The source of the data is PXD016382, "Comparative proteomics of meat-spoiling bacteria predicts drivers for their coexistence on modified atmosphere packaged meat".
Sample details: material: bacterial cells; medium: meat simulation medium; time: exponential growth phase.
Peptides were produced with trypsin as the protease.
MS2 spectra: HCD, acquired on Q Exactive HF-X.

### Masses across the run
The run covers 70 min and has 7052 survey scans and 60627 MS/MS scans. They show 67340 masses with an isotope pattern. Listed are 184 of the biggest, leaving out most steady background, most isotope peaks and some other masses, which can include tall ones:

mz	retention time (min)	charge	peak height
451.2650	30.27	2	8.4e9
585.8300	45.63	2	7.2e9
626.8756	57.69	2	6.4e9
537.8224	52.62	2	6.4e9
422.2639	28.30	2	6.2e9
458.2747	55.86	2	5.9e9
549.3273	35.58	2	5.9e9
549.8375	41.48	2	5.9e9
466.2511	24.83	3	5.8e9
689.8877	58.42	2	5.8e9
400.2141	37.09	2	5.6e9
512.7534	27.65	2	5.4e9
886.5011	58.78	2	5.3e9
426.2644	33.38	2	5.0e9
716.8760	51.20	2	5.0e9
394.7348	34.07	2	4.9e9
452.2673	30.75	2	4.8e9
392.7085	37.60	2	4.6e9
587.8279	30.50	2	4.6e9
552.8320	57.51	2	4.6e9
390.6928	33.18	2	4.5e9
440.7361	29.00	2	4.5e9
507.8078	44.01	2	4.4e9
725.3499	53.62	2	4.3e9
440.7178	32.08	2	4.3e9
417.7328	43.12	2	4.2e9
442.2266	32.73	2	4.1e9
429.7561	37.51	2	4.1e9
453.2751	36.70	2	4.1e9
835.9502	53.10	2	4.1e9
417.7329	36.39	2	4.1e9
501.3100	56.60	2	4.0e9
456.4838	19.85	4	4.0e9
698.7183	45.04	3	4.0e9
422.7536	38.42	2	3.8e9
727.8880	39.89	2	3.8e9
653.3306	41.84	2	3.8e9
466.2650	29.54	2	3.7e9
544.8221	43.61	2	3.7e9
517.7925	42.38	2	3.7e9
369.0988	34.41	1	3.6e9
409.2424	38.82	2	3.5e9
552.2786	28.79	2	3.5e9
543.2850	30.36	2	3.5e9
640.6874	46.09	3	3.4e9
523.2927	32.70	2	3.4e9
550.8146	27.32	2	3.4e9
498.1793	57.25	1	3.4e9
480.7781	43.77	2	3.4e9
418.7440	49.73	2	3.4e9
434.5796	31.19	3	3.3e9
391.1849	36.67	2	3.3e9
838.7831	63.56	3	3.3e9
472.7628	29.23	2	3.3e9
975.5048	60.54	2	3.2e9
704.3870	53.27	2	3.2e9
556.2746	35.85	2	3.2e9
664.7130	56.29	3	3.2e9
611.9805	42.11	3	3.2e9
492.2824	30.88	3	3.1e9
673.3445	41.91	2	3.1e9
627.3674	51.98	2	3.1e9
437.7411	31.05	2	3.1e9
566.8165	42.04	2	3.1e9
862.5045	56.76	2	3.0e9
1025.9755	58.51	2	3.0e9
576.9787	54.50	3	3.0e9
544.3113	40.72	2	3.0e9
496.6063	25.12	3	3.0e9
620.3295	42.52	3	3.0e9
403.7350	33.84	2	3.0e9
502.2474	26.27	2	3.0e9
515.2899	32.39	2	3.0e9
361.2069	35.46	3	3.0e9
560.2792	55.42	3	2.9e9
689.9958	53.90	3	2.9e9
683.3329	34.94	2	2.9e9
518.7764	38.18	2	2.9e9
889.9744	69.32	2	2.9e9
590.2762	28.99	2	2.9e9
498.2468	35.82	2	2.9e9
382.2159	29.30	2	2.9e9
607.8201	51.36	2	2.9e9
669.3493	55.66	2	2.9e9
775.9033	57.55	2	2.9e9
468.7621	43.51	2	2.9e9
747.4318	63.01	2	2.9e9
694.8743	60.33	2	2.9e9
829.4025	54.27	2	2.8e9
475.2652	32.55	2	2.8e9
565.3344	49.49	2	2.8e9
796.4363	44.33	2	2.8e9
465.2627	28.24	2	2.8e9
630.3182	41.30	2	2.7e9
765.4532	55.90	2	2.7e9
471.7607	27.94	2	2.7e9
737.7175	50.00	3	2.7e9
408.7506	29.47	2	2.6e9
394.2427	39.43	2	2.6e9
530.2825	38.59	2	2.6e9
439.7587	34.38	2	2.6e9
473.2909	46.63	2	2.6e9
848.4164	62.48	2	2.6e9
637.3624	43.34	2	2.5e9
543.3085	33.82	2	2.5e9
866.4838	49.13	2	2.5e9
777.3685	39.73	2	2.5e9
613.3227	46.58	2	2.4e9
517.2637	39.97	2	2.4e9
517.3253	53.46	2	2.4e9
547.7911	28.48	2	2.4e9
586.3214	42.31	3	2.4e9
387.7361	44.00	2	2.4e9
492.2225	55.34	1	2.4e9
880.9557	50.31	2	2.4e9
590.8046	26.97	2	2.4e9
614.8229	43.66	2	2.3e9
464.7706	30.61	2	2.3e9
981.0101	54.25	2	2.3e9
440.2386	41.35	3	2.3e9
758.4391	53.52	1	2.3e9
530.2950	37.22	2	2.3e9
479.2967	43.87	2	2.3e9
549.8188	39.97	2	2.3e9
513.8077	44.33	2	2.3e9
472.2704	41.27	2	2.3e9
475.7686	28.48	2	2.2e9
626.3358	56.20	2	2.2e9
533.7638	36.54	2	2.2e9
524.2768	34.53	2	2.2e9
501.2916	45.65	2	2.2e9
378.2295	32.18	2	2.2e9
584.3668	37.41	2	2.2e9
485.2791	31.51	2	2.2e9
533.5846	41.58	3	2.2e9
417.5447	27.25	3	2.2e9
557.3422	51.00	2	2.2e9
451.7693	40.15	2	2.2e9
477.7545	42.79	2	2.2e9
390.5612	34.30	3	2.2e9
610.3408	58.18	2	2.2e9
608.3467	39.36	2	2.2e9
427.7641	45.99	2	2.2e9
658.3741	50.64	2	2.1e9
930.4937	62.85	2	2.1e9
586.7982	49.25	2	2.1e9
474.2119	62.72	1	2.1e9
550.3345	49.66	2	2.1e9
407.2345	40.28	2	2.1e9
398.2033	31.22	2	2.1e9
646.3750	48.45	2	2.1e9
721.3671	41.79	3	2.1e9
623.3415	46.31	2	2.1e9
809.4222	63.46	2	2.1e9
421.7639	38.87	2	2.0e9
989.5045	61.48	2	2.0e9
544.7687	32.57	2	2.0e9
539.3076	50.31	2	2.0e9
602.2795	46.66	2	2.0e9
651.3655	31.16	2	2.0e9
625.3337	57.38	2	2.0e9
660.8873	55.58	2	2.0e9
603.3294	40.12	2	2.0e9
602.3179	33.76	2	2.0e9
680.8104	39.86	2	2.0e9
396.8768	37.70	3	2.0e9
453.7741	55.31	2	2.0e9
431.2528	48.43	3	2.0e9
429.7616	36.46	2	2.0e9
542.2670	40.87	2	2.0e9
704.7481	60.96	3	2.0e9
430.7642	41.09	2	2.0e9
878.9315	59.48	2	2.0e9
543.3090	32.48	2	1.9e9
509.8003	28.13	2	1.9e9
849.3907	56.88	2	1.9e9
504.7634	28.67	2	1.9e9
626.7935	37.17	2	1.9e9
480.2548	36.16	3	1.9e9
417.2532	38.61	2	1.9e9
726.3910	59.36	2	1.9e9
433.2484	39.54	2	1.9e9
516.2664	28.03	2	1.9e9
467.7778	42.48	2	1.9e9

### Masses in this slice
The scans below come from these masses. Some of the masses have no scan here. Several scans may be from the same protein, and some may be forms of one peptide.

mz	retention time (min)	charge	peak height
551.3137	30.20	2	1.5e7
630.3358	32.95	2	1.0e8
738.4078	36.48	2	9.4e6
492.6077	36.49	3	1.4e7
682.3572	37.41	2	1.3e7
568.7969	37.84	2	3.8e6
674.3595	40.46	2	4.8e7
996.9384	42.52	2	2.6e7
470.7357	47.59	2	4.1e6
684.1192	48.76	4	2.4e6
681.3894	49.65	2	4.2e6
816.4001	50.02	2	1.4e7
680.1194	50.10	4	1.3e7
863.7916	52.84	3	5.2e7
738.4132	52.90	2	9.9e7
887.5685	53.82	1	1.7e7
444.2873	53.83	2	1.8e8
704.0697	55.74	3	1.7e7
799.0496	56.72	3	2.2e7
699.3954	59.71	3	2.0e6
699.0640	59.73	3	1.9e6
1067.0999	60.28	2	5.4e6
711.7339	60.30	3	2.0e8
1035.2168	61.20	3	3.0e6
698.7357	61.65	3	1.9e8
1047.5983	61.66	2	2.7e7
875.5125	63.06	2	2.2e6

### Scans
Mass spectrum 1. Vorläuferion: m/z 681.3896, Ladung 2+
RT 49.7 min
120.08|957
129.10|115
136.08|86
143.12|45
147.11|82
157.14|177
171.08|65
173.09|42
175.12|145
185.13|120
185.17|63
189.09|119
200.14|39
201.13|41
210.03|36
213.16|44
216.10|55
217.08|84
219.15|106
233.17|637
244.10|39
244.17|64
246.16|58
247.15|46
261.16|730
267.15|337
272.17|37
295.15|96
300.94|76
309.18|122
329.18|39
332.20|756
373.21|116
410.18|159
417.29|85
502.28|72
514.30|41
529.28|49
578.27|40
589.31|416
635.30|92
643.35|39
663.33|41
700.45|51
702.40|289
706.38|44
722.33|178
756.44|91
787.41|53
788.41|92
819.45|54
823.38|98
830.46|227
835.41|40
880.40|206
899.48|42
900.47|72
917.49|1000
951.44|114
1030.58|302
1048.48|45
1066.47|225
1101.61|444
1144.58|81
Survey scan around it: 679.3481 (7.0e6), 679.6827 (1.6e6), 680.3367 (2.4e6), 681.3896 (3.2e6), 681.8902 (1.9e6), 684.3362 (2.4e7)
Fragment assignments: 175.12 y1, 246.16 y2, 502.28 y4, 589.31 y5, 702.40 y6, 830.46 y7, 917.49 y8, 1030.58 y9, 1101.61 y10, 261.16 b2, 332.20 b3, 899.48 y8-H2O, 900.47 y8-NH3, 514.30 b5-H2O, 643.35 b6-NH3, 756.44 b7-NH3, 233.17 a2, 157.14 int(LA-CO), 185.13 int(LA), 201.13 int(IS), 216.10 int(SQ), 272.17 int(AIS), 329.18 int(ISQ), 120.08 imm(F)
Proposed peptide: FLAISQLSQQAR, near certain

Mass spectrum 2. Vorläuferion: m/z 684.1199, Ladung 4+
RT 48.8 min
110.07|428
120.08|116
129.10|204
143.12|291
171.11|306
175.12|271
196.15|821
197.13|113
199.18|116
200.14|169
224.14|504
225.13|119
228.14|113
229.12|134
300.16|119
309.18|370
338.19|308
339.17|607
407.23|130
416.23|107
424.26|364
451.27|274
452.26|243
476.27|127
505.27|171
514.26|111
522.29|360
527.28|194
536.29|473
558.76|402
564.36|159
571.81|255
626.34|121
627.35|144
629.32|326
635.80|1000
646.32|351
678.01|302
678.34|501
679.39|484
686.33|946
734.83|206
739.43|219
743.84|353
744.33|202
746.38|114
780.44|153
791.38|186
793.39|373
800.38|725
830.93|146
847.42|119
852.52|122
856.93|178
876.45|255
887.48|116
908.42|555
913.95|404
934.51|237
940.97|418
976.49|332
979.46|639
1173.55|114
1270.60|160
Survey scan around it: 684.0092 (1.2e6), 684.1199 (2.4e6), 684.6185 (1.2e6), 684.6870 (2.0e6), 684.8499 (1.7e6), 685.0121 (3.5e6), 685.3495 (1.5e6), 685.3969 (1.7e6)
Fragment assignments: 746.38 y6, 847.42 y7, 830.93 y15++, 887.48 y16++, 416.23 b7++, 129.10 y1-H2O, 407.23 b7-H2O++, 571.81 b10-NH3++, 934.51 b17-H2O++
Proposed peptide: KLM(+15.99)LQNSQLSADKIAEVTNEVEQK with an M+1 precursor, toss-up

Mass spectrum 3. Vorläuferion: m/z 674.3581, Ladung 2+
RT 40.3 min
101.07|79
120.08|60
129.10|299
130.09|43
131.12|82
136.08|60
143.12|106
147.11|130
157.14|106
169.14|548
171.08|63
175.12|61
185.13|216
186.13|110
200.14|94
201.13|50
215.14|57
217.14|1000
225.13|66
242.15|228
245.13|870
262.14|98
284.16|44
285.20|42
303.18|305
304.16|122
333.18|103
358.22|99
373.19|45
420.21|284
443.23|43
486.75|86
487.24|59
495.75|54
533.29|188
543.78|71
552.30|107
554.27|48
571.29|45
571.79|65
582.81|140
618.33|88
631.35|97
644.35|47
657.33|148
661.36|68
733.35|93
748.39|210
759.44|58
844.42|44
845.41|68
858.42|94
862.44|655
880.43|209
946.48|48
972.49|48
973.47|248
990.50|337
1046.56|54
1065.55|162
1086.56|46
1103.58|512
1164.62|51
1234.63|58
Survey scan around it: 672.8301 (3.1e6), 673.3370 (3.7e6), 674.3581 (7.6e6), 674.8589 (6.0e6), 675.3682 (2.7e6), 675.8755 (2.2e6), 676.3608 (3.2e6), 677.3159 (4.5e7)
Fragment assignments: 147.11 y1, 262.14 y2, 333.18 y3, 420.21 y4, 661.36 y6, 748.39 y7, 862.44 y8, 990.50 y9, 495.75 y9++, 1103.58 y10, 552.30 y10++, 1234.63 y11, 245.13 b2, 358.22 b3, 129.10 y1-H2O, 130.09 y1-NH3, 844.42 y8-H2O, 845.41 y8-NH3, 972.49 y9-H2O, 973.47 y9-NH3, 486.75 y9-H2O++, 487.24 y9-NH3++, 543.78 y10-NH3++, 217.14 a2, 201.13 int(LS), 242.15 int(LQ), 373.19 int(MLQ), 443.23 int(LQNS), 101.07 imm(Q)
Proposed peptide: LMLQNSQLSADK, near certain
Looks chimeric with: ALVGKFDVTDQR (2+, m/z 674.87): 175.12 y1, 185.13 b2, 303.18 y2, 618.33 y5, 733.35 y6, 880.43 y7, 1046.56 b10, 1065.55 y9, 1164.62 y10

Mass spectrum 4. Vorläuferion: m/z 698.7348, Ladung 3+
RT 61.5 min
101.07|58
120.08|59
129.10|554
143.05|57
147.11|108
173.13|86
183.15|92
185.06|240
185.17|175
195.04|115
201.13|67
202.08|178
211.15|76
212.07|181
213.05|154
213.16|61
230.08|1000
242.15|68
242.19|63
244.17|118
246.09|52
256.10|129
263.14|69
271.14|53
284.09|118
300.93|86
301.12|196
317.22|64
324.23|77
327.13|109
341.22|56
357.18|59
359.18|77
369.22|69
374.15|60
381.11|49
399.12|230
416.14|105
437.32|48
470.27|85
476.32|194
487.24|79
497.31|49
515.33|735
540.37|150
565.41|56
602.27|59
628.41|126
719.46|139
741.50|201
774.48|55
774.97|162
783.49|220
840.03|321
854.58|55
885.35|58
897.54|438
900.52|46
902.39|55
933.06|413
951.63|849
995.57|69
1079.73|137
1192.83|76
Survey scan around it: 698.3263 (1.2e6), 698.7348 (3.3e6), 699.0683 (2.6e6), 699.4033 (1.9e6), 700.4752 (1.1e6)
Fragment assignments: 147.11 y1, 317.22 y3, 515.33 y5, 628.41 y6, 741.50 y7, 854.58 y8, 951.63 y9, 476.32 y9++, 1079.73 y10, 540.37 y10++, 1192.83 y11, 719.46 y13++, 783.49 y14++, 840.03 y15++, 897.54 y16++, 933.06 y17++, 230.08 b2, 301.12 b3, 416.14 b4, 902.39 b8, 129.10 y1-H2O, 242.19 y2-H2O, 201.13 y4-NH3++, 497.31 y5-H2O, 774.48 y14-H2O++, 774.97 y14-NH3++, 212.07 b2-H2O, 213.05 b2-NH3, 284.09 b3-NH3, 399.12 b4-NH3, 885.35 b8-NH3, 202.08 a2, 183.15 int(PI-CO), 211.15 int(PI), 242.15 int(LQ), 246.09 int(NM), 324.23 int(PIL), 357.18 int(DLQ), 359.18 int(NML), 369.22 int(IPTG), 374.15 int(QNM), 437.32 int(PILI), 487.24 int(LQNM), 101.07 imm(Q)
Proposed peptide: DNADLQNMLKPILIPTGIK, near certain

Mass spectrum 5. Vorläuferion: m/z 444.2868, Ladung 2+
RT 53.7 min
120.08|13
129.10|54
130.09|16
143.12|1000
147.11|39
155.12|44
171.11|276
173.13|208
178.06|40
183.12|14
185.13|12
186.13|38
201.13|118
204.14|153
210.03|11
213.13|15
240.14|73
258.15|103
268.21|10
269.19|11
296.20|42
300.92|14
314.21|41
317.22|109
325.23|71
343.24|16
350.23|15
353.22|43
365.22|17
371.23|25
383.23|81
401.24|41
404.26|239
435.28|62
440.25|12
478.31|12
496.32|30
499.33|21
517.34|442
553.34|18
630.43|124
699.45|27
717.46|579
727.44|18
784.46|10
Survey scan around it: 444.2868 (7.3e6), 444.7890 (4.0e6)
Fragment assignments: 147.11 y1, 204.14 y2, 317.22 y3, 404.26 y4, 517.34 y5, 630.43 y6, 717.46 y7, 171.11 b2, 258.15 b3, 371.23 b4, 129.10 y1-H2O, 130.09 y1-NH3, 186.13 y2-H2O, 499.33 y5-H2O, 699.45 y7-H2O, 350.23 y7-H2O++, 240.14 b3-H2O, 353.22 b4-H2O, 553.34 b6-H2O, 143.12 a2, 343.24 a4, 435.28 parent-H2O++, 173.13 int(LS-CO), 183.12 int(LS-H2O), 201.13 int(LS), 296.20 int(LSI-H2O), 314.21 int(LSI), 401.24 int(SILS)
Proposed peptide: GLSILSLGK, near certain

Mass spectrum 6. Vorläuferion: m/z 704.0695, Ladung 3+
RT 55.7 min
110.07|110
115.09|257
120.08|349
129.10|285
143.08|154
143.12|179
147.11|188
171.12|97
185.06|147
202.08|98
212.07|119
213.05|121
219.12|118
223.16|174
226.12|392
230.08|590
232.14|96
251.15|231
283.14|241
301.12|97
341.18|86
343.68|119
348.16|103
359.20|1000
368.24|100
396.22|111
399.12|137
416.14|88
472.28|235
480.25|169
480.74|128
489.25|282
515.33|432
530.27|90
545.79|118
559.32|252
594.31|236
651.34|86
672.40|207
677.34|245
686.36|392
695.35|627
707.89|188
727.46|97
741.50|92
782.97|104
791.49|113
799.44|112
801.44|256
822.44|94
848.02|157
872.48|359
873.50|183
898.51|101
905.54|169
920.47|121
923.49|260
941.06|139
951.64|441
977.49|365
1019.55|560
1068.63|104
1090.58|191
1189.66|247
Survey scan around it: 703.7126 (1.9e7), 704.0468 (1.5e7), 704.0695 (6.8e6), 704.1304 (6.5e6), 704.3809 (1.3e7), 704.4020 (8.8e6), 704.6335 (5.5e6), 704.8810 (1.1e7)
Relative to scan 4, the neutral mass is about 16.00 Da heavier. The peaks in common include that scan's b2, b3, b4, y1, y5, y7 and y9. Moved by the same mass, divided by the ion's charge: that scan's y13++ to 727.46, y14++ to 791.49, y15++ to 848.02, y16++ to 905.54, y17++ to 941.06.
Fragment assignments: 147.11 y1, 515.33 y5, 741.50 y7, 951.64 y9, 727.46 y13++, 791.49 y14++, 848.02 y15++, 905.54 y16++, 941.06 y17++, 230.08 b2, 301.12 b3, 416.14 b4, 129.10 y1-H2O, 782.97 y14-NH3++, 212.07 b2-H2O, 213.05 b2-NH3, 399.12 b4-NH3, 202.08 a2
Proposed peptide: DNADLQNM(+15.99)LKPILIPTGIK, very likely
Looks chimeric with: HIAGTNTPQGIFAEISLPDK (3+, m/z 703.71): 251.15 b2, 359.20 y3, 472.28 y4, 559.32 y5, 594.31 b6, 672.40 y6, 695.35 b7, 801.44 y7, 872.48 y8, 920.47 b9, 977.49 b10, 1019.55 y9, 1090.58 b11, 1189.66 y11

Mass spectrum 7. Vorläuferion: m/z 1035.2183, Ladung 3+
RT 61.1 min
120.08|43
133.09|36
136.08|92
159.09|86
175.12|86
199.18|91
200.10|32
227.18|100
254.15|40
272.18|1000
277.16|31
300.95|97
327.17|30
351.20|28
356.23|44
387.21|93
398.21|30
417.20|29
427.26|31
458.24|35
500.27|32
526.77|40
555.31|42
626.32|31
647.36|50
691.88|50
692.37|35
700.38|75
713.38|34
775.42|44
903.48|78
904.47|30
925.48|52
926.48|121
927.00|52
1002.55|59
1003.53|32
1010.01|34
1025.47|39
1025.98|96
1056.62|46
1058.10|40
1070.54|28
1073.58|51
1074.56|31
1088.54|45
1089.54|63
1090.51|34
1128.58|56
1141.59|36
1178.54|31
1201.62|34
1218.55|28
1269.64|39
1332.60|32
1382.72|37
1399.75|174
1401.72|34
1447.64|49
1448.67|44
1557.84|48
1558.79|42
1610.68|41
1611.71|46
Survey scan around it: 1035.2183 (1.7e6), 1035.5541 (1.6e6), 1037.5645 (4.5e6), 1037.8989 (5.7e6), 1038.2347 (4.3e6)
Fragment assignments: 175.12 y1, 272.18 y2, 387.21 y3, 647.36 y5, 775.42 y6, 903.48 y7, 1002.55 y8, 1073.58 y9, 1201.62 y10, 1399.75 y12, 700.38 y12++, 1557.84 y14, 227.18 b2, 356.23 b3, 427.26 b4, 555.31 b5, 713.38 b7, 1070.54 b11, 1141.59 b12, 1269.64 b13, 1382.72 b14, 199.18 a2, 200.10 int(AQ), 277.16 int(LY), 327.17 int(PTQ), 398.21 int(PTQA), 120.08 imm(F), 136.08 imm(Y)
Proposed peptide: LIEAQGTGQTAAQLYGTPTQAVQQFLDPR with an M+1 precursor, near certain

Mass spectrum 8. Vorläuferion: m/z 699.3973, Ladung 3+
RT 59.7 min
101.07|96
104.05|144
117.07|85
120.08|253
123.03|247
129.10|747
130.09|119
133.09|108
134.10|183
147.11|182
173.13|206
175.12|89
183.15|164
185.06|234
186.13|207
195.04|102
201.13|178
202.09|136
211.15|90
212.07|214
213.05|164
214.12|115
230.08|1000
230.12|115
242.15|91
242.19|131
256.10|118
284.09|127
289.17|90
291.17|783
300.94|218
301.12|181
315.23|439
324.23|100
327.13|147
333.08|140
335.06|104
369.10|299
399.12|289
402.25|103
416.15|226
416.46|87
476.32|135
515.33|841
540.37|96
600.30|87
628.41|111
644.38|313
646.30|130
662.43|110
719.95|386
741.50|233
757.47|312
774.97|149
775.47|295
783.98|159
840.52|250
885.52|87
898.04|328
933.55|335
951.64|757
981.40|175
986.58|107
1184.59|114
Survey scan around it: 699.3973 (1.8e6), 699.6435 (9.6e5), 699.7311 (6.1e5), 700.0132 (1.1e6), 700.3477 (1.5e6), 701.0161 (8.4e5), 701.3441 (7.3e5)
Fragment assignments: 147.11 y1, 515.33 y5, 628.41 y6, 741.50 y7, 230.08 b2, 301.12 b3, 416.15 b4, 129.10 y1-H2O, 130.09 y1-NH3, 242.19 y2-H2O, 201.13 y4-NH3++, 775.47 y14-H2O++, 212.07 b2-H2O, 213.05 b2-NH3, 284.09 b3-NH3, 399.12 b4-NH3, 202.09 a2, 324.23 int(LIP), 101.07 imm(Q), 104.05 imm(M)
Proposed peptide: DNADLQNM(+15.99)LKPVLIPTGIK, very likely

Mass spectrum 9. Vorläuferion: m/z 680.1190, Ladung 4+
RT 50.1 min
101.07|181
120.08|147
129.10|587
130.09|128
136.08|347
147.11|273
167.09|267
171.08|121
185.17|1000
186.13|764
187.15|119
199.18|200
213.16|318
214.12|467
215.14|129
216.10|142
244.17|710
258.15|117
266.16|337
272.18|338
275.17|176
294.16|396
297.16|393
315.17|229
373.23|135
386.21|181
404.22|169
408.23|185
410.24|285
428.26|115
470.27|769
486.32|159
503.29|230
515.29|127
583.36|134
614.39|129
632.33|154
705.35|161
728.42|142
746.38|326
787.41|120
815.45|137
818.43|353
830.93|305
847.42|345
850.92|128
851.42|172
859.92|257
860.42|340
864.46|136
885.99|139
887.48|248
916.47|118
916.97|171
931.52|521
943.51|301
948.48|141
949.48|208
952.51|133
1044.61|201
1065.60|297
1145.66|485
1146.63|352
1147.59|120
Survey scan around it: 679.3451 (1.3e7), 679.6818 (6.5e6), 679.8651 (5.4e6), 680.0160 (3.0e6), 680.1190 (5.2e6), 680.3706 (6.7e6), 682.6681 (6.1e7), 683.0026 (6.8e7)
Fragment assignments: 147.11 y1, 275.17 y2, 404.22 y3, 503.29 y4, 632.33 y5, 746.38 y6, 847.42 y7, 787.41 y14++, 830.93 y15++, 887.48 y16++, 373.23 b3, 486.32 b4, 614.39 b5, 728.42 b6, 815.45 b7, 408.23 b7++, 943.51 b8, 885.99 b16++, 129.10 y1-H2O, 130.09 y1-NH3, 258.15 y2-NH3, 386.21 y3-H2O, 315.17 int(ADK), 428.26 int(ADKI), 101.07 imm(Q)
Proposed peptide: KLMLQNSQLSADKIAEVTNEVEQK with an M+1 precursor, near certain

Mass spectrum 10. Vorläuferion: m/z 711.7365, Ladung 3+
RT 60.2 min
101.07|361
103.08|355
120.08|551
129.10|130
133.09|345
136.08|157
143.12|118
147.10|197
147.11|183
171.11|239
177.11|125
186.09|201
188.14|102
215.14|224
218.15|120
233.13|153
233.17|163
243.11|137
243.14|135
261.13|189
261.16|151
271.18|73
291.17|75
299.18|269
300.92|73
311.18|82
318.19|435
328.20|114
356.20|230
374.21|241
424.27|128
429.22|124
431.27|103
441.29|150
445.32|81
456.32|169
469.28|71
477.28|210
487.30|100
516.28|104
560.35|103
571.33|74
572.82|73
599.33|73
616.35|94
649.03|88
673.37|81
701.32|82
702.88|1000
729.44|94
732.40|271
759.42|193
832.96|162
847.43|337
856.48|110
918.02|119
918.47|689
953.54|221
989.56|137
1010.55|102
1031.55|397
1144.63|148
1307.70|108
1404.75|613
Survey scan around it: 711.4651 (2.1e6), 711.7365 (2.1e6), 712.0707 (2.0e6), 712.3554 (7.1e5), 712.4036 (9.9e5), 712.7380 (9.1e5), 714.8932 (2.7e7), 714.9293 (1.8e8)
Fragment assignments: 147.11 y1, 218.15 y2, 445.32 y4, 560.35 y5, 732.40 y7, 847.43 y8, 918.47 y9, 1031.55 y10, 516.28 y10++, 1144.63 y11, 572.82 y11++, 1307.70 y12, 1404.75 y13, 702.88 y13++, 759.42 y14++, 832.96 y15++, 918.02 y17++, 1010.55 y19++, 171.11 b2, 299.18 b3, 356.20 b4, 469.28 b5, 616.35 b6, 729.44 b7, 989.56 b9, 129.10 y1-H2O, 599.33 b6-NH3, 143.12 a2, 271.18 a3, 328.20 a4, 441.29 a5, 186.09 int(GQ), 233.13 int(PY-CO), 233.17 int(IF-CO), 243.11 int(GQG), 261.13 int(PY), 261.16 int(IF), 318.19 int(GIF), 374.21 int(LPY), 431.27 int(GIFL), 487.30 int(LPYL), 673.37 int(PYLLAD), 101.07 imm(Q), 120.08 imm(F), 136.08 imm(Y)
Proposed peptide: IGQGIFLPYLLADGDDKVAK, near certain

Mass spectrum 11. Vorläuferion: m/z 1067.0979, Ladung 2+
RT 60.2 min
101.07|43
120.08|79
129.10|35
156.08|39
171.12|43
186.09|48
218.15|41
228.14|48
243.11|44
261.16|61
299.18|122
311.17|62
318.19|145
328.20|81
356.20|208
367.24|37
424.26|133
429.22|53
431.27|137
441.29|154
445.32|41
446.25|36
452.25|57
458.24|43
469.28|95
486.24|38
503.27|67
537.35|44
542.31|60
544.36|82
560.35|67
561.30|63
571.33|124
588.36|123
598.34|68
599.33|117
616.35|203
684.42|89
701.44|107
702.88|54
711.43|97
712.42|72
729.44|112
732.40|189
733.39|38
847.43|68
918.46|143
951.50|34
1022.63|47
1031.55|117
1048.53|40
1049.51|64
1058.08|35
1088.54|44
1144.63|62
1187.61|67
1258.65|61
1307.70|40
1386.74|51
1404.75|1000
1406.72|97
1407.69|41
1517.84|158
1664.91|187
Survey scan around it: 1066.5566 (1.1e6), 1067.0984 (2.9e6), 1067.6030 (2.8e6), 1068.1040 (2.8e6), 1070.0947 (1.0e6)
The same neutral mass as scan 10, at another charge and at about the same time. Shared peaks include that scan's y7, y8, y9, y10, y11, y12, y13 and y13++.
Fragment assignments: 218.15 y2, 445.32 y4, 560.35 y5, 732.40 y7, 847.43 y8, 918.46 y9, 1031.55 y10, 1144.63 y11, 1307.70 y12, 1404.75 y13, 702.88 y13++, 1517.84 y14, 1664.91 y15, 171.12 b2, 299.18 b3, 356.20 b4, 469.28 b5, 616.35 b6, 729.44 b7, 129.10 y1-H2O, 1386.74 y13-H2O, 452.25 b5-NH3, 598.34 b6-H2O, 599.33 b6-NH3, 711.43 b7-H2O, 712.42 b7-NH3, 328.20 a4, 441.29 a5, 588.36 a6, 701.44 a7, 186.09 int(GQ), 243.11 int(GQG), 261.16 int(IF), 318.19 int(GIF), 431.27 int(GIFL), 446.25 int(QGIF), 101.07 imm(Q), 120.08 imm(F)
Proposed peptide: IGQGIFLPYLLADGDDKVAK, near certain

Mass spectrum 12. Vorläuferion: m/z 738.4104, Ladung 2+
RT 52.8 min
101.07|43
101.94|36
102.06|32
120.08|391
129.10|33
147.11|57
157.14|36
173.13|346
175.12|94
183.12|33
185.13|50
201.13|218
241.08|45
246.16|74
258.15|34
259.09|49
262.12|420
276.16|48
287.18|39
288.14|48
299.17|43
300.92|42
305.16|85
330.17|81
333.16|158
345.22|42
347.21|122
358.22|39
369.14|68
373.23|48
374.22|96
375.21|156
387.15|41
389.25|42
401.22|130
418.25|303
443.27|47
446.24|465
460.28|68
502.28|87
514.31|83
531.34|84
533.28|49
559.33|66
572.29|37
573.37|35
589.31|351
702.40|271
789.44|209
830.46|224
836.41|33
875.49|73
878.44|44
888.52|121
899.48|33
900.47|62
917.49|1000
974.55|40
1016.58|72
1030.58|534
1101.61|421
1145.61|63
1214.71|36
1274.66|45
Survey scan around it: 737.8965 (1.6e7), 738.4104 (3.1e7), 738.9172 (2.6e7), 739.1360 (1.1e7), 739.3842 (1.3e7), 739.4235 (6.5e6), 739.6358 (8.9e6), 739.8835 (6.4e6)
Relative to scan 1, this peptide measures about 114.04 Da heavier. The peaks in common include that scan's y2, y4, y5, y6, y7, y8, y9 and y10. Shifted by that mass: scan 1's b2 to 375.21 (b4 here), b3 to 446.24 (b5 here).
Fragment assignments: 175.12 y1, 246.16 y2, 374.22 y3, 502.28 y4, 589.31 y5, 702.40 y6, 830.46 y7, 917.49 y8, 1030.58 y9, 1101.61 y10, 1214.71 y11, 262.12 b3, 375.21 b4, 446.24 b5, 559.33 b6, 974.55 b10, 572.29 y5-NH3, 899.48 y8-H2O, 900.47 y8-NH3, 347.21 a4, 418.25 a5, 531.34 a6, 157.14 int(LA-CO), 173.13 int(IS-CO), 183.12 int(IS-H2O), 185.13 int(LA), 201.13 int(IS), 101.07 imm(Q), 120.08 imm(F)
Proposed peptide: GGFLAISQLSQQAR, near certain

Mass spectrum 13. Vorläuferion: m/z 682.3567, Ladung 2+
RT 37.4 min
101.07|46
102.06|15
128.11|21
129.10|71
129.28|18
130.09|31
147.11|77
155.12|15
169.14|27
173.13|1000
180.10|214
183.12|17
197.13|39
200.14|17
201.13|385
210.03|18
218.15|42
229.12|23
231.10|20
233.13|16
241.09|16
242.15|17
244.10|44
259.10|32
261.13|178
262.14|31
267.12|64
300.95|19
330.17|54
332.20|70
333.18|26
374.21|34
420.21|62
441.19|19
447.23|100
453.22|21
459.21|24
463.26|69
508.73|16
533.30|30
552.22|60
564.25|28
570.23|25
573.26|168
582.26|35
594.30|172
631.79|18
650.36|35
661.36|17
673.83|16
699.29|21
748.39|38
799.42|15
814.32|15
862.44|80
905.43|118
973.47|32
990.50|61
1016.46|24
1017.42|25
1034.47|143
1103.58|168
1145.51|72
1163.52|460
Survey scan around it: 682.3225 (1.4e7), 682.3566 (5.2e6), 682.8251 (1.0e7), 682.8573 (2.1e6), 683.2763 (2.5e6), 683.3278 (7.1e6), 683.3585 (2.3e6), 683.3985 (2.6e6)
Relative to scan 3, the neutral mass is about 16.00 Da heavier. Shared peaks include scan 3's y2, y3, y4, y6, y7, y8, y9 and y10. Moved by the same mass: scan 3's b2 to 261.13, b3 to 374.21.
Fragment assignments: 147.11 y1, 262.14 y2, 333.18 y3, 420.21 y4, 533.30 y5, 661.36 y6, 748.39 y7, 862.44 y8, 990.50 y9, 1103.58 y10, 261.13 b2, 374.21 b3, 129.10 y1-H2O, 130.09 y1-NH3, 973.47 y9-NH3, 197.13 b2-CH4SO, 233.13 a2, 650.36 parent-CH4SO++, 101.07 imm(Q)
Proposed peptide: LM(+15.99)LQNSQLSADK, near certain

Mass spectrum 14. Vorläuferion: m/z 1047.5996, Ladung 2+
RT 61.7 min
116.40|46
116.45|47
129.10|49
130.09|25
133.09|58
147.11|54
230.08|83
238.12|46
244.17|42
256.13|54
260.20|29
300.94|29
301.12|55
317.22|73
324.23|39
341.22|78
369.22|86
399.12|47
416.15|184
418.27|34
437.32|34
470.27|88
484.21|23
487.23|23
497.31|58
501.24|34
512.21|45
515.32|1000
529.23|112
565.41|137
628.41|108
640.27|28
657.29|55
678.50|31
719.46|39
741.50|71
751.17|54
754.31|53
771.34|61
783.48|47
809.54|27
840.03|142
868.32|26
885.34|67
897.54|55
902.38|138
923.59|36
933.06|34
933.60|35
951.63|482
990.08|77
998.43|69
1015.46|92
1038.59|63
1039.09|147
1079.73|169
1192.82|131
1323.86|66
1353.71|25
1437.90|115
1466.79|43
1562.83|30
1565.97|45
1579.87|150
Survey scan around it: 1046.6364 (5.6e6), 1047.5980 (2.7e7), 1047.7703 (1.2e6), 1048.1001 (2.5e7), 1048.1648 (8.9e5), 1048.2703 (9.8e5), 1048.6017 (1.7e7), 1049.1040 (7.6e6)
The same neutral mass as scan 4, in a different charge state and at about the same time. The peaks in common include scan 4's y7, y9, y10, y11, y14++, y15++, y16++ and y17++.
Fragment assignments: 147.11 y1, 260.20 y2, 317.22 y3, 418.27 y4, 515.32 y5, 628.41 y6, 741.50 y7, 951.63 y9, 1079.73 y10, 1192.82 y11, 1323.86 y12, 1437.90 y13, 1565.97 y14, 783.48 y14++, 840.03 y15++, 897.54 y16++, 933.06 y17++, 990.08 y18++, 230.08 b2, 301.12 b3, 416.15 b4, 529.23 b5, 657.29 b6, 771.34 b7, 902.38 b8, 1015.46 b9, 1353.71 b12, 1466.79 b13, 1579.87 b14, 129.10 y1-H2O, 130.09 y1-NH3, 497.31 y5-H2O, 399.12 b4-NH3, 512.21 b5-NH3, 640.27 b6-NH3, 754.31 b7-NH3, 998.43 b9-NH3, 501.24 a5, 1038.59 parent-H2O++, 1039.09 parent-NH3++, 238.12 int(PTG-H2O), 256.13 int(PTG), 324.23 int(PIL), 369.22 int(IPTG), 437.32 int(PILI)
Proposed peptide: DNADLQNMLKPILIPTGIK, near certain

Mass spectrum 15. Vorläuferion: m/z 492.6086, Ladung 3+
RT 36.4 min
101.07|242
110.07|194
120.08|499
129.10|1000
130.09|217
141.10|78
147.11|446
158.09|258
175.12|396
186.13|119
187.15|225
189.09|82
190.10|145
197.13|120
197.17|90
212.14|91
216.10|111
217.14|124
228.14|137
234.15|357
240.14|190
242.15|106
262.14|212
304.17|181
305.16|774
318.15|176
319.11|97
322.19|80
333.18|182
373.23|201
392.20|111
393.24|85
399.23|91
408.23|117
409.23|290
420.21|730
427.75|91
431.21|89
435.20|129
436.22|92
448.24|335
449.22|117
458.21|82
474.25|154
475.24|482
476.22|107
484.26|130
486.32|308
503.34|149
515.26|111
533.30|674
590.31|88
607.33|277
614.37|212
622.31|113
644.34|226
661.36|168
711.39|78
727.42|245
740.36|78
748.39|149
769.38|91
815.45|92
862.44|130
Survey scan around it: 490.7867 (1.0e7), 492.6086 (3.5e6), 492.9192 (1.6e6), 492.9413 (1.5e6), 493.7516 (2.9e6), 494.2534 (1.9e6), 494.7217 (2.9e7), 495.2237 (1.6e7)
Against scan 3, the neutral mass is about 128.10 Da heavier. Recurring here: scan 3's y1, y3, y4, y6, y7 and y8. Shifted by that mass: that scan's b2 to 373.23 (b3 here), b3 to 486.32 (b4 here).
Fragment assignments: 147.11 y1, 333.18 y3, 420.21 y4, 533.30 y5, 661.36 y6, 748.39 y7, 862.44 y8, 373.23 b3, 486.32 b4, 815.45 b7, 408.23 b7++, 129.10 y1-H2O, 130.09 y1-NH3, 644.34 y6-NH3, 711.39 b6-NH3, 399.23 b7-H2O++, 458.21 int(QNSQ), 101.07 imm(Q)
Proposed peptide: KLMLQNSQLSADK, near certain

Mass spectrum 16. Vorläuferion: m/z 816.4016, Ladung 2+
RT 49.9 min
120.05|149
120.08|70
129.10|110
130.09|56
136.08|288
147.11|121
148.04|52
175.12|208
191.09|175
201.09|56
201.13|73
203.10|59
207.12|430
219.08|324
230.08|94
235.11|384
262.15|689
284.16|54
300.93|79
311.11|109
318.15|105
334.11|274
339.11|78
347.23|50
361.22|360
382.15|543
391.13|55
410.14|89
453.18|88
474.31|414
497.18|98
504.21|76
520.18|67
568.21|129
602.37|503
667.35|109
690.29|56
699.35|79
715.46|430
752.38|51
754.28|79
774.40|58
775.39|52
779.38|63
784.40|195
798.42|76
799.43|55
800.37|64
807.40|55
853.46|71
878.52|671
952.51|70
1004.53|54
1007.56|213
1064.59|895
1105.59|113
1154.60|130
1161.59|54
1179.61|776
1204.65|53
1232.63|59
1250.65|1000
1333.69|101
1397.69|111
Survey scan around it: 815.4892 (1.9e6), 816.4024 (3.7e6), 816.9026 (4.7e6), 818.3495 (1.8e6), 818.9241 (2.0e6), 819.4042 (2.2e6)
Fragment assignments: 175.12 y1, 262.15 y2, 361.22 y3, 474.31 y4, 602.37 y5, 715.46 y6, 878.52 y7, 1007.56 y8, 1064.59 y9, 1179.61 y10, 1250.65 y11, 1397.69 y12, 699.35 y12++, 235.11 b2, 382.15 b3, 453.18 b4, 568.21 b5, 754.28 b7, 1232.63 y11-H2O, 1333.69 y12-CH4SO, 667.35 y12-CH4SO++, 318.15 b3-CH4SO, 504.21 b5-CH4SO, 207.12 a2, 784.40 parent-CH4SO++, 807.40 parent-H2O++, 191.09 int(M(+15.99)A-CO), 219.08 int(M(+15.99)A), 311.11 int(YM(+15.99)), 334.11 int(M(+15.99)AD), 391.13 int(M(+15.99)ADG), 497.18 int(YM(+15.99)AD), 136.08 imm(Y)
Proposed peptide: AYM(+15.99)ADGEYLQLVSR, near certain

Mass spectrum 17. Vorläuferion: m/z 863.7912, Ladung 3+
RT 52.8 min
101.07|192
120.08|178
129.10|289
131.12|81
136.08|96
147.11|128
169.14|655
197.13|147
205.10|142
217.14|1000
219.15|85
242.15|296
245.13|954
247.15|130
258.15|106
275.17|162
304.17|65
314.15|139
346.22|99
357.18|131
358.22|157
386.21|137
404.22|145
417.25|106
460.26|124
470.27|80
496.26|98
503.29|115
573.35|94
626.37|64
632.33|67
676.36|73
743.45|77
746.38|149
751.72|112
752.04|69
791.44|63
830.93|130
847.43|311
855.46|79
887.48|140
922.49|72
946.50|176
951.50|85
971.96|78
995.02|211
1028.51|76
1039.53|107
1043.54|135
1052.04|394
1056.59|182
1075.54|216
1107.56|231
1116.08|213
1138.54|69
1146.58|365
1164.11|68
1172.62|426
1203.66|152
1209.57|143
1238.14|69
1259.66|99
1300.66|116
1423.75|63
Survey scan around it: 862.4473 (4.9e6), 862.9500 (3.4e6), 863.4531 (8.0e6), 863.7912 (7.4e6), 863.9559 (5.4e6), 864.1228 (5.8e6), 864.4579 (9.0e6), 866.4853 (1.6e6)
Fragment assignments: 147.11 y1, 275.17 y2, 404.22 y3, 503.29 y4, 632.33 y5, 746.38 y6, 847.43 y7, 946.50 y8, 1075.54 y9, 1146.58 y10, 1259.66 y11, 830.93 y15++, 887.48 y16++, 951.50 y17++, 995.02 y18++, 1052.04 y19++, 1116.08 y20++, 1172.62 y21++, 1238.14 y22++, 245.13 b2, 358.22 b3, 1043.54 b19++, 129.10 y1-H2O, 258.15 y2-NH3, 386.21 y3-H2O, 1107.56 y20-NH3++, 1164.11 y21-NH3++, 217.14 a2, 242.15 int(LQ), 357.18 int(VEQ), 101.07 imm(Q)
Proposed peptide: LMLQNSQLSADKIAEVTNEVEQK with an M+1 precursor, near certain

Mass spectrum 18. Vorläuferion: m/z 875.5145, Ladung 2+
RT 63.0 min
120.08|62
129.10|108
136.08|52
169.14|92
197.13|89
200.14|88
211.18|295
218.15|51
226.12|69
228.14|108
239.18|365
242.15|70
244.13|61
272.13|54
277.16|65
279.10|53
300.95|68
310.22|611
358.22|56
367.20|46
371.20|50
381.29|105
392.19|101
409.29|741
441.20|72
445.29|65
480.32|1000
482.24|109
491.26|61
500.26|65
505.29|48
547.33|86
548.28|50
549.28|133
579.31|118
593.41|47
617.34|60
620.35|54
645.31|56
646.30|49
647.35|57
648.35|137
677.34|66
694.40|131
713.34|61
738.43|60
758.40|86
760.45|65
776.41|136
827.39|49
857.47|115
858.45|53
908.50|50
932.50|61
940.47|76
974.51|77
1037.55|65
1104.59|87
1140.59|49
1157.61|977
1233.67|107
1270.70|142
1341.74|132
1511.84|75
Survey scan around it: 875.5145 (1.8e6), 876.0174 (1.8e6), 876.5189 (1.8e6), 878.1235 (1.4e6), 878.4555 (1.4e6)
Fragment assignments: none made
Proposed peptide: not identified

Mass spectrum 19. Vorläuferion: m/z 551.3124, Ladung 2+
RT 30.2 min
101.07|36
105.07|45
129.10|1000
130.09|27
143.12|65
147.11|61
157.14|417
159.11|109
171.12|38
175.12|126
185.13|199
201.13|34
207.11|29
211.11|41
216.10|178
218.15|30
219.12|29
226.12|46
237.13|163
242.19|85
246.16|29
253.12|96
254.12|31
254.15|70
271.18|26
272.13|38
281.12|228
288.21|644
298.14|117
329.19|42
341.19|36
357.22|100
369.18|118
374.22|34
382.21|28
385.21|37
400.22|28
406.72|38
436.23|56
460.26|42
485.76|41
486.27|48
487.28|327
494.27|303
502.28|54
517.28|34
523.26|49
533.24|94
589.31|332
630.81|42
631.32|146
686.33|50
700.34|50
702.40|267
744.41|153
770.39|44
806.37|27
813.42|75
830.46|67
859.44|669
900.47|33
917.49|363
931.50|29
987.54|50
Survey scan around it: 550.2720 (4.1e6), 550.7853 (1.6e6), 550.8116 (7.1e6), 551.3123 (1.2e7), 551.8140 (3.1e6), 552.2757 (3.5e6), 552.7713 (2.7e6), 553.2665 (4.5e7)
Compared with scan 1, the neutral mass is about 260.15 Da lighter. The peaks in common include scan 1's y1, y2, y4, y5, y6, y7 and y8.
Fragment assignments: 175.12 y1, 246.16 y2, 374.22 y3, 502.28 y4, 589.31 y5, 702.40 y6, 830.46 y7, 917.49 y8, 185.13 b2, 400.22 b4, 406.72 y7-H2O++, 900.47 y8-NH3, 254.15 b3-H2O, 382.21 b4-H2O, 157.14 a2, 329.19 int(ISQ), 101.07 imm(Q)
Proposed peptide: AISQLSQQAR, near certain

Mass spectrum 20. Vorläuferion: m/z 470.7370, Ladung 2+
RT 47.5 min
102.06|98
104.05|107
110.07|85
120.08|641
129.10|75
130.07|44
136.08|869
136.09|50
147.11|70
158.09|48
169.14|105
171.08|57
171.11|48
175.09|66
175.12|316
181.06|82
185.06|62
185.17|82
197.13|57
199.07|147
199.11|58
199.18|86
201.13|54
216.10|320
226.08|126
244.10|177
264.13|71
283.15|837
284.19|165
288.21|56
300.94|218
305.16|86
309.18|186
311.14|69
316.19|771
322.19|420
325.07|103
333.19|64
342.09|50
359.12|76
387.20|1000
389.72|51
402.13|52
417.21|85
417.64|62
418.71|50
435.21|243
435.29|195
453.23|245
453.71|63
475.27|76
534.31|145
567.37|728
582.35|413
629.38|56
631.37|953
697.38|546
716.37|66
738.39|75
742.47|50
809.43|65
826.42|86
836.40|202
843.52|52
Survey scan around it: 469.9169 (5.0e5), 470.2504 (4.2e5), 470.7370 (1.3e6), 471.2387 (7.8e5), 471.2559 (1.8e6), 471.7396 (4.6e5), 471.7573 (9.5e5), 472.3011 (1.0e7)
Fragment assignments: 175.12 y1, 322.19 y2, 582.35 y4, 697.38 y5, 826.42 y6, 244.10 b2, 359.12 b3, 158.09 y1-NH3, 305.16 y2-NH3, 226.08 b2-H2O, 342.09 b3-NH3, 216.10 a2, 102.06 imm(E), 120.08 imm(F)
Proposed peptide: NEDFIFR, near certain

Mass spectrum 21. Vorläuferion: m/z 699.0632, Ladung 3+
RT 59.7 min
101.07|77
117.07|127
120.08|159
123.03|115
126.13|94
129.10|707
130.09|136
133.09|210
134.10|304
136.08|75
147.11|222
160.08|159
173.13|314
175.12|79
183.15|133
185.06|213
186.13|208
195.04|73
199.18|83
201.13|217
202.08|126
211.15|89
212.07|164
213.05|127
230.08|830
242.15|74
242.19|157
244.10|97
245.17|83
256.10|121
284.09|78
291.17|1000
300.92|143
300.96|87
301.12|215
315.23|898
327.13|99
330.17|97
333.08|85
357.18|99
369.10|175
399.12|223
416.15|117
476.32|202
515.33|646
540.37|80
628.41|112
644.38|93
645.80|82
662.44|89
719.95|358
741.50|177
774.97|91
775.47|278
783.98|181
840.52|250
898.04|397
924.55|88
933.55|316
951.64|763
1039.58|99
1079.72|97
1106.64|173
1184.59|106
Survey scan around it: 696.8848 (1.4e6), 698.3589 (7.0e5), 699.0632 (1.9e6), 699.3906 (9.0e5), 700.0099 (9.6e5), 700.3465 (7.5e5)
Relative to scan 14, the neutral mass is about 0.98 Da heavier. The peaks in common include scan 14's b3, b4, y1, y5, y6, y7, y9 and y10. Moved by the same mass, divided by the ion's charge: that scan's y14++ to 783.98, y15++ to 840.52, y16++ to 898.04, y17++ to 933.55.
Fragment assignments: 147.11 y1, 515.33 y5, 628.41 y6, 741.50 y7, 951.64 y9, 476.32 y9++, 1079.72 y10, 540.37 y10++, 662.44 y12++, 719.95 y13++, 783.98 y14++, 840.52 y15++, 898.04 y16++, 933.55 y17++, 230.08 b2, 301.12 b3, 416.15 b4, 129.10 y1-H2O, 130.09 y1-NH3, 242.19 y2-H2O, 201.13 y4-NH3++, 774.97 y14-H2O++, 775.47 y14-NH3++, 924.55 y17-H2O++, 212.07 b2-H2O, 213.05 b2-NH3, 284.09 b3-NH3, 399.12 b4-NH3, 202.08 a2, 183.15 int(PI-CO), 211.15 int(PI), 242.15 int(LQ), 244.10 int(QN(+0.98)), 357.18 int(DLQ), 101.07 imm(Q)
Proposed peptide: DNADLQN(+0.98)MLKPILIPTGIK, near certain

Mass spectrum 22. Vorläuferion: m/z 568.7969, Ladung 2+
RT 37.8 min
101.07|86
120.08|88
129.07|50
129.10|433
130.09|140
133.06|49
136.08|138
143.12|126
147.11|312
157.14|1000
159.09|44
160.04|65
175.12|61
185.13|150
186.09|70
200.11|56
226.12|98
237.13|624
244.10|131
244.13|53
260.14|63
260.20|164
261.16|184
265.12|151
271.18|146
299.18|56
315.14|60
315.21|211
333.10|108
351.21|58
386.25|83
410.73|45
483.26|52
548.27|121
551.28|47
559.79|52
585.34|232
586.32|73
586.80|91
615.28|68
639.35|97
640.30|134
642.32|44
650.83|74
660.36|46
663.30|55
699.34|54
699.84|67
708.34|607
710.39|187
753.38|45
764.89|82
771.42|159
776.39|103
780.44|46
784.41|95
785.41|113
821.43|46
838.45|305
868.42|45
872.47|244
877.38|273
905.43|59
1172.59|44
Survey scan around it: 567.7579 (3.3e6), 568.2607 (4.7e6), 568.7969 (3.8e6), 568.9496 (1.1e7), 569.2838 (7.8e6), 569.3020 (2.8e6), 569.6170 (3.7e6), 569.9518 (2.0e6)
Fragment assignments: 147.11 y1, 315.21 y3, 386.25 y4, 585.34 y6, 771.42 y7, 872.47 y8, 265.12 b2, 129.10 y1-H2O, 130.09 y1-NH3, 237.13 a2, 559.79 parent-H2O++, 101.07 imm(Q), 136.08 imm(Y), 159.09 imm(W)
Proposed peptide: TYTWAQAPAK, near certain
Looks chimeric with: GAGIQATYTVR (2+, m/z 568.82): 129.07 b2, 175.12 y1, 186.09 b3, 299.18 b4, 639.35 y5, 710.39 y6, 838.45 y7

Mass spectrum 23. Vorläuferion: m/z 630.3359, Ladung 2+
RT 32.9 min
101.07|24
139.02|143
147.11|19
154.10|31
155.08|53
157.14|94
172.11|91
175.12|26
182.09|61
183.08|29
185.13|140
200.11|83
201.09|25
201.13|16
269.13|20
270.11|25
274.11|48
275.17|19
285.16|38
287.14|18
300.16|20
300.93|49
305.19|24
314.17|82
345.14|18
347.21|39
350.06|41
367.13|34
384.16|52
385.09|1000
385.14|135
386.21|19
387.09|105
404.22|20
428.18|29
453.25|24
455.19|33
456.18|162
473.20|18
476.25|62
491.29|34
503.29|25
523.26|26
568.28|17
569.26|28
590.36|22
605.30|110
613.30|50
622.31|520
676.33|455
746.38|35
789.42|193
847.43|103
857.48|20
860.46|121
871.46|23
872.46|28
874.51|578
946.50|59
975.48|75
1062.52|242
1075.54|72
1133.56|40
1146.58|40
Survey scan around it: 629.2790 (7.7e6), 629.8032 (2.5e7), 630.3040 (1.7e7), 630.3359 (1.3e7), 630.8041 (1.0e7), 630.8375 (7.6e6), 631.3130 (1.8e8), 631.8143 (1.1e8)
Fragment assignments: 147.11 y1, 275.17 y2, 404.22 y3, 503.29 y4, 746.38 y6, 847.43 y7, 946.50 y8, 1075.54 y9, 1146.58 y10, 185.13 b2, 314.17 b3, 386.21 y3-H2O, 157.14 a2, 101.07 imm(Q)
Proposed peptide: IAEVTNEVEQK, very likely
Looks chimeric with: QASDAIAEEATR (2+, m/z 631.31): 175.12 y1, 200.11 b2, 287.14 b3, 347.21 y3, 473.20 b5, 476.25 y4, 605.30 y5, 676.33 y6, 789.42 y7, 860.46 y8, 975.48 y9, 1062.52 y10, 1133.56 y11

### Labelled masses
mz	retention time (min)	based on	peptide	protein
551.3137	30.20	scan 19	AISQLSQQAR	DUF1129 domain-containing protein (A0AB35FY07)
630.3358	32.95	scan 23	IAEVTNEVEQK	DUF1129 domain-containing protein (A0AB35FY07)
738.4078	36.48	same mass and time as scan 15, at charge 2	KLMLQNSQLSADK	DUF1129 domain-containing protein (A0AB35FY07)
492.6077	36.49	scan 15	KLMLQNSQLSADK	DUF1129 domain-containing protein (A0AB35FY07)
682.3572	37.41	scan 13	LM(+15.99)LQNSQLSADK	DUF1129 domain-containing protein (A0AB35FY07)
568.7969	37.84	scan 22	TYTWAQAPAK	Sortase A, LPXTG specific (A0ABP2B151)
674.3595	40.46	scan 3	LMLQNSQLSADK	DUF1129 domain-containing protein (A0AB35FY07)
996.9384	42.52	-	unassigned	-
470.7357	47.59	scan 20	NEDFIFR	DUF1129 domain-containing protein (A0AB35FY07)
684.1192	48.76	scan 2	KLM(+15.99)LQNSQLSADKIAEVTNEVEQK with an M+1 precursor (only a guess)	DUF1129 domain-containing protein (A0AB35FY07), if the peptide is right
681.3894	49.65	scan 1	FLAISQLSQQAR	DUF1129 domain-containing protein (A0AB35FY07)
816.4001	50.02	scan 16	AYM(+15.99)ADGEYLQLVSR	a variant or close relative of dUTP diphosphatase (A0AB35G1A1)
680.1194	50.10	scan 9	KLMLQNSQLSADKIAEVTNEVEQK with an M+1 precursor	DUF1129 domain-containing protein (A0AB35FY07)
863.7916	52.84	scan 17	LMLQNSQLSADKIAEVTNEVEQK with an M+1 precursor	DUF1129 domain-containing protein (A0AB35FY07)
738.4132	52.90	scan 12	GGFLAISQLSQQAR	DUF1129 domain-containing protein (A0AB35FY07)
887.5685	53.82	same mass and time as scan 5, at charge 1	GLSILSLGK	dUTP diphosphatase (A0AB35G1A1)
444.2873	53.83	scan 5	GLSILSLGK	dUTP diphosphatase (A0AB35G1A1)
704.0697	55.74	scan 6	DNADLQNM(+15.99)LKPILIPTGIK	a variant or close relative of dUTP diphosphatase (A0AB35G1A1)
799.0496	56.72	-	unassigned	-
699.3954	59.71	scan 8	DNADLQNM(+15.99)LKPVLIPTGIK	dUTP diphosphatase (A0AB35G1A1)
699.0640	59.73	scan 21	DNADLQN(+0.98)MLKPILIPTGIK	a variant or close relative of dUTP diphosphatase (A0AB35G1A1)
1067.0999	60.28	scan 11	IGQGIFLPYLLADGDDKVAK	dUTP diphosphatase (A0AB35G1A1)
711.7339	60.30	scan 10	IGQGIFLPYLLADGDDKVAK	dUTP diphosphatase (A0AB35G1A1)
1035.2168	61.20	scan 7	LIEAQGTGQTAAQLYGTPTQAVQQFLDPR with an M+1 precursor	DUF1129 domain-containing protein (A0AB35FY07)
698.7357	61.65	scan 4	DNADLQNMLKPILIPTGIK	a variant or close relative of dUTP diphosphatase (A0AB35G1A1)
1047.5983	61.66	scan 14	DNADLQNMLKPILIPTGIK	a variant or close relative of dUTP diphosphatase (A0AB35G1A1)
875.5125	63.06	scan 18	unassigned	-

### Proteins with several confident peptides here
- Scans 1, 3, 7, 9, 12, 13, 15, 17, 19, 20 and 23: 10 peptides of DUF1129 domain-containing protein (KII88_02665, A0AB35FY07). These scans cover residues 12-18, 21-73 and 213-226 of its 234 residues. Scan 2 may belong here too.
- Scans 4, 5, 6, 8, 10, 11, 14, 16 and 21: 5 peptides of dUTP diphosphatase (KII88_08310, A0AB35G1A1) or of its close relatives.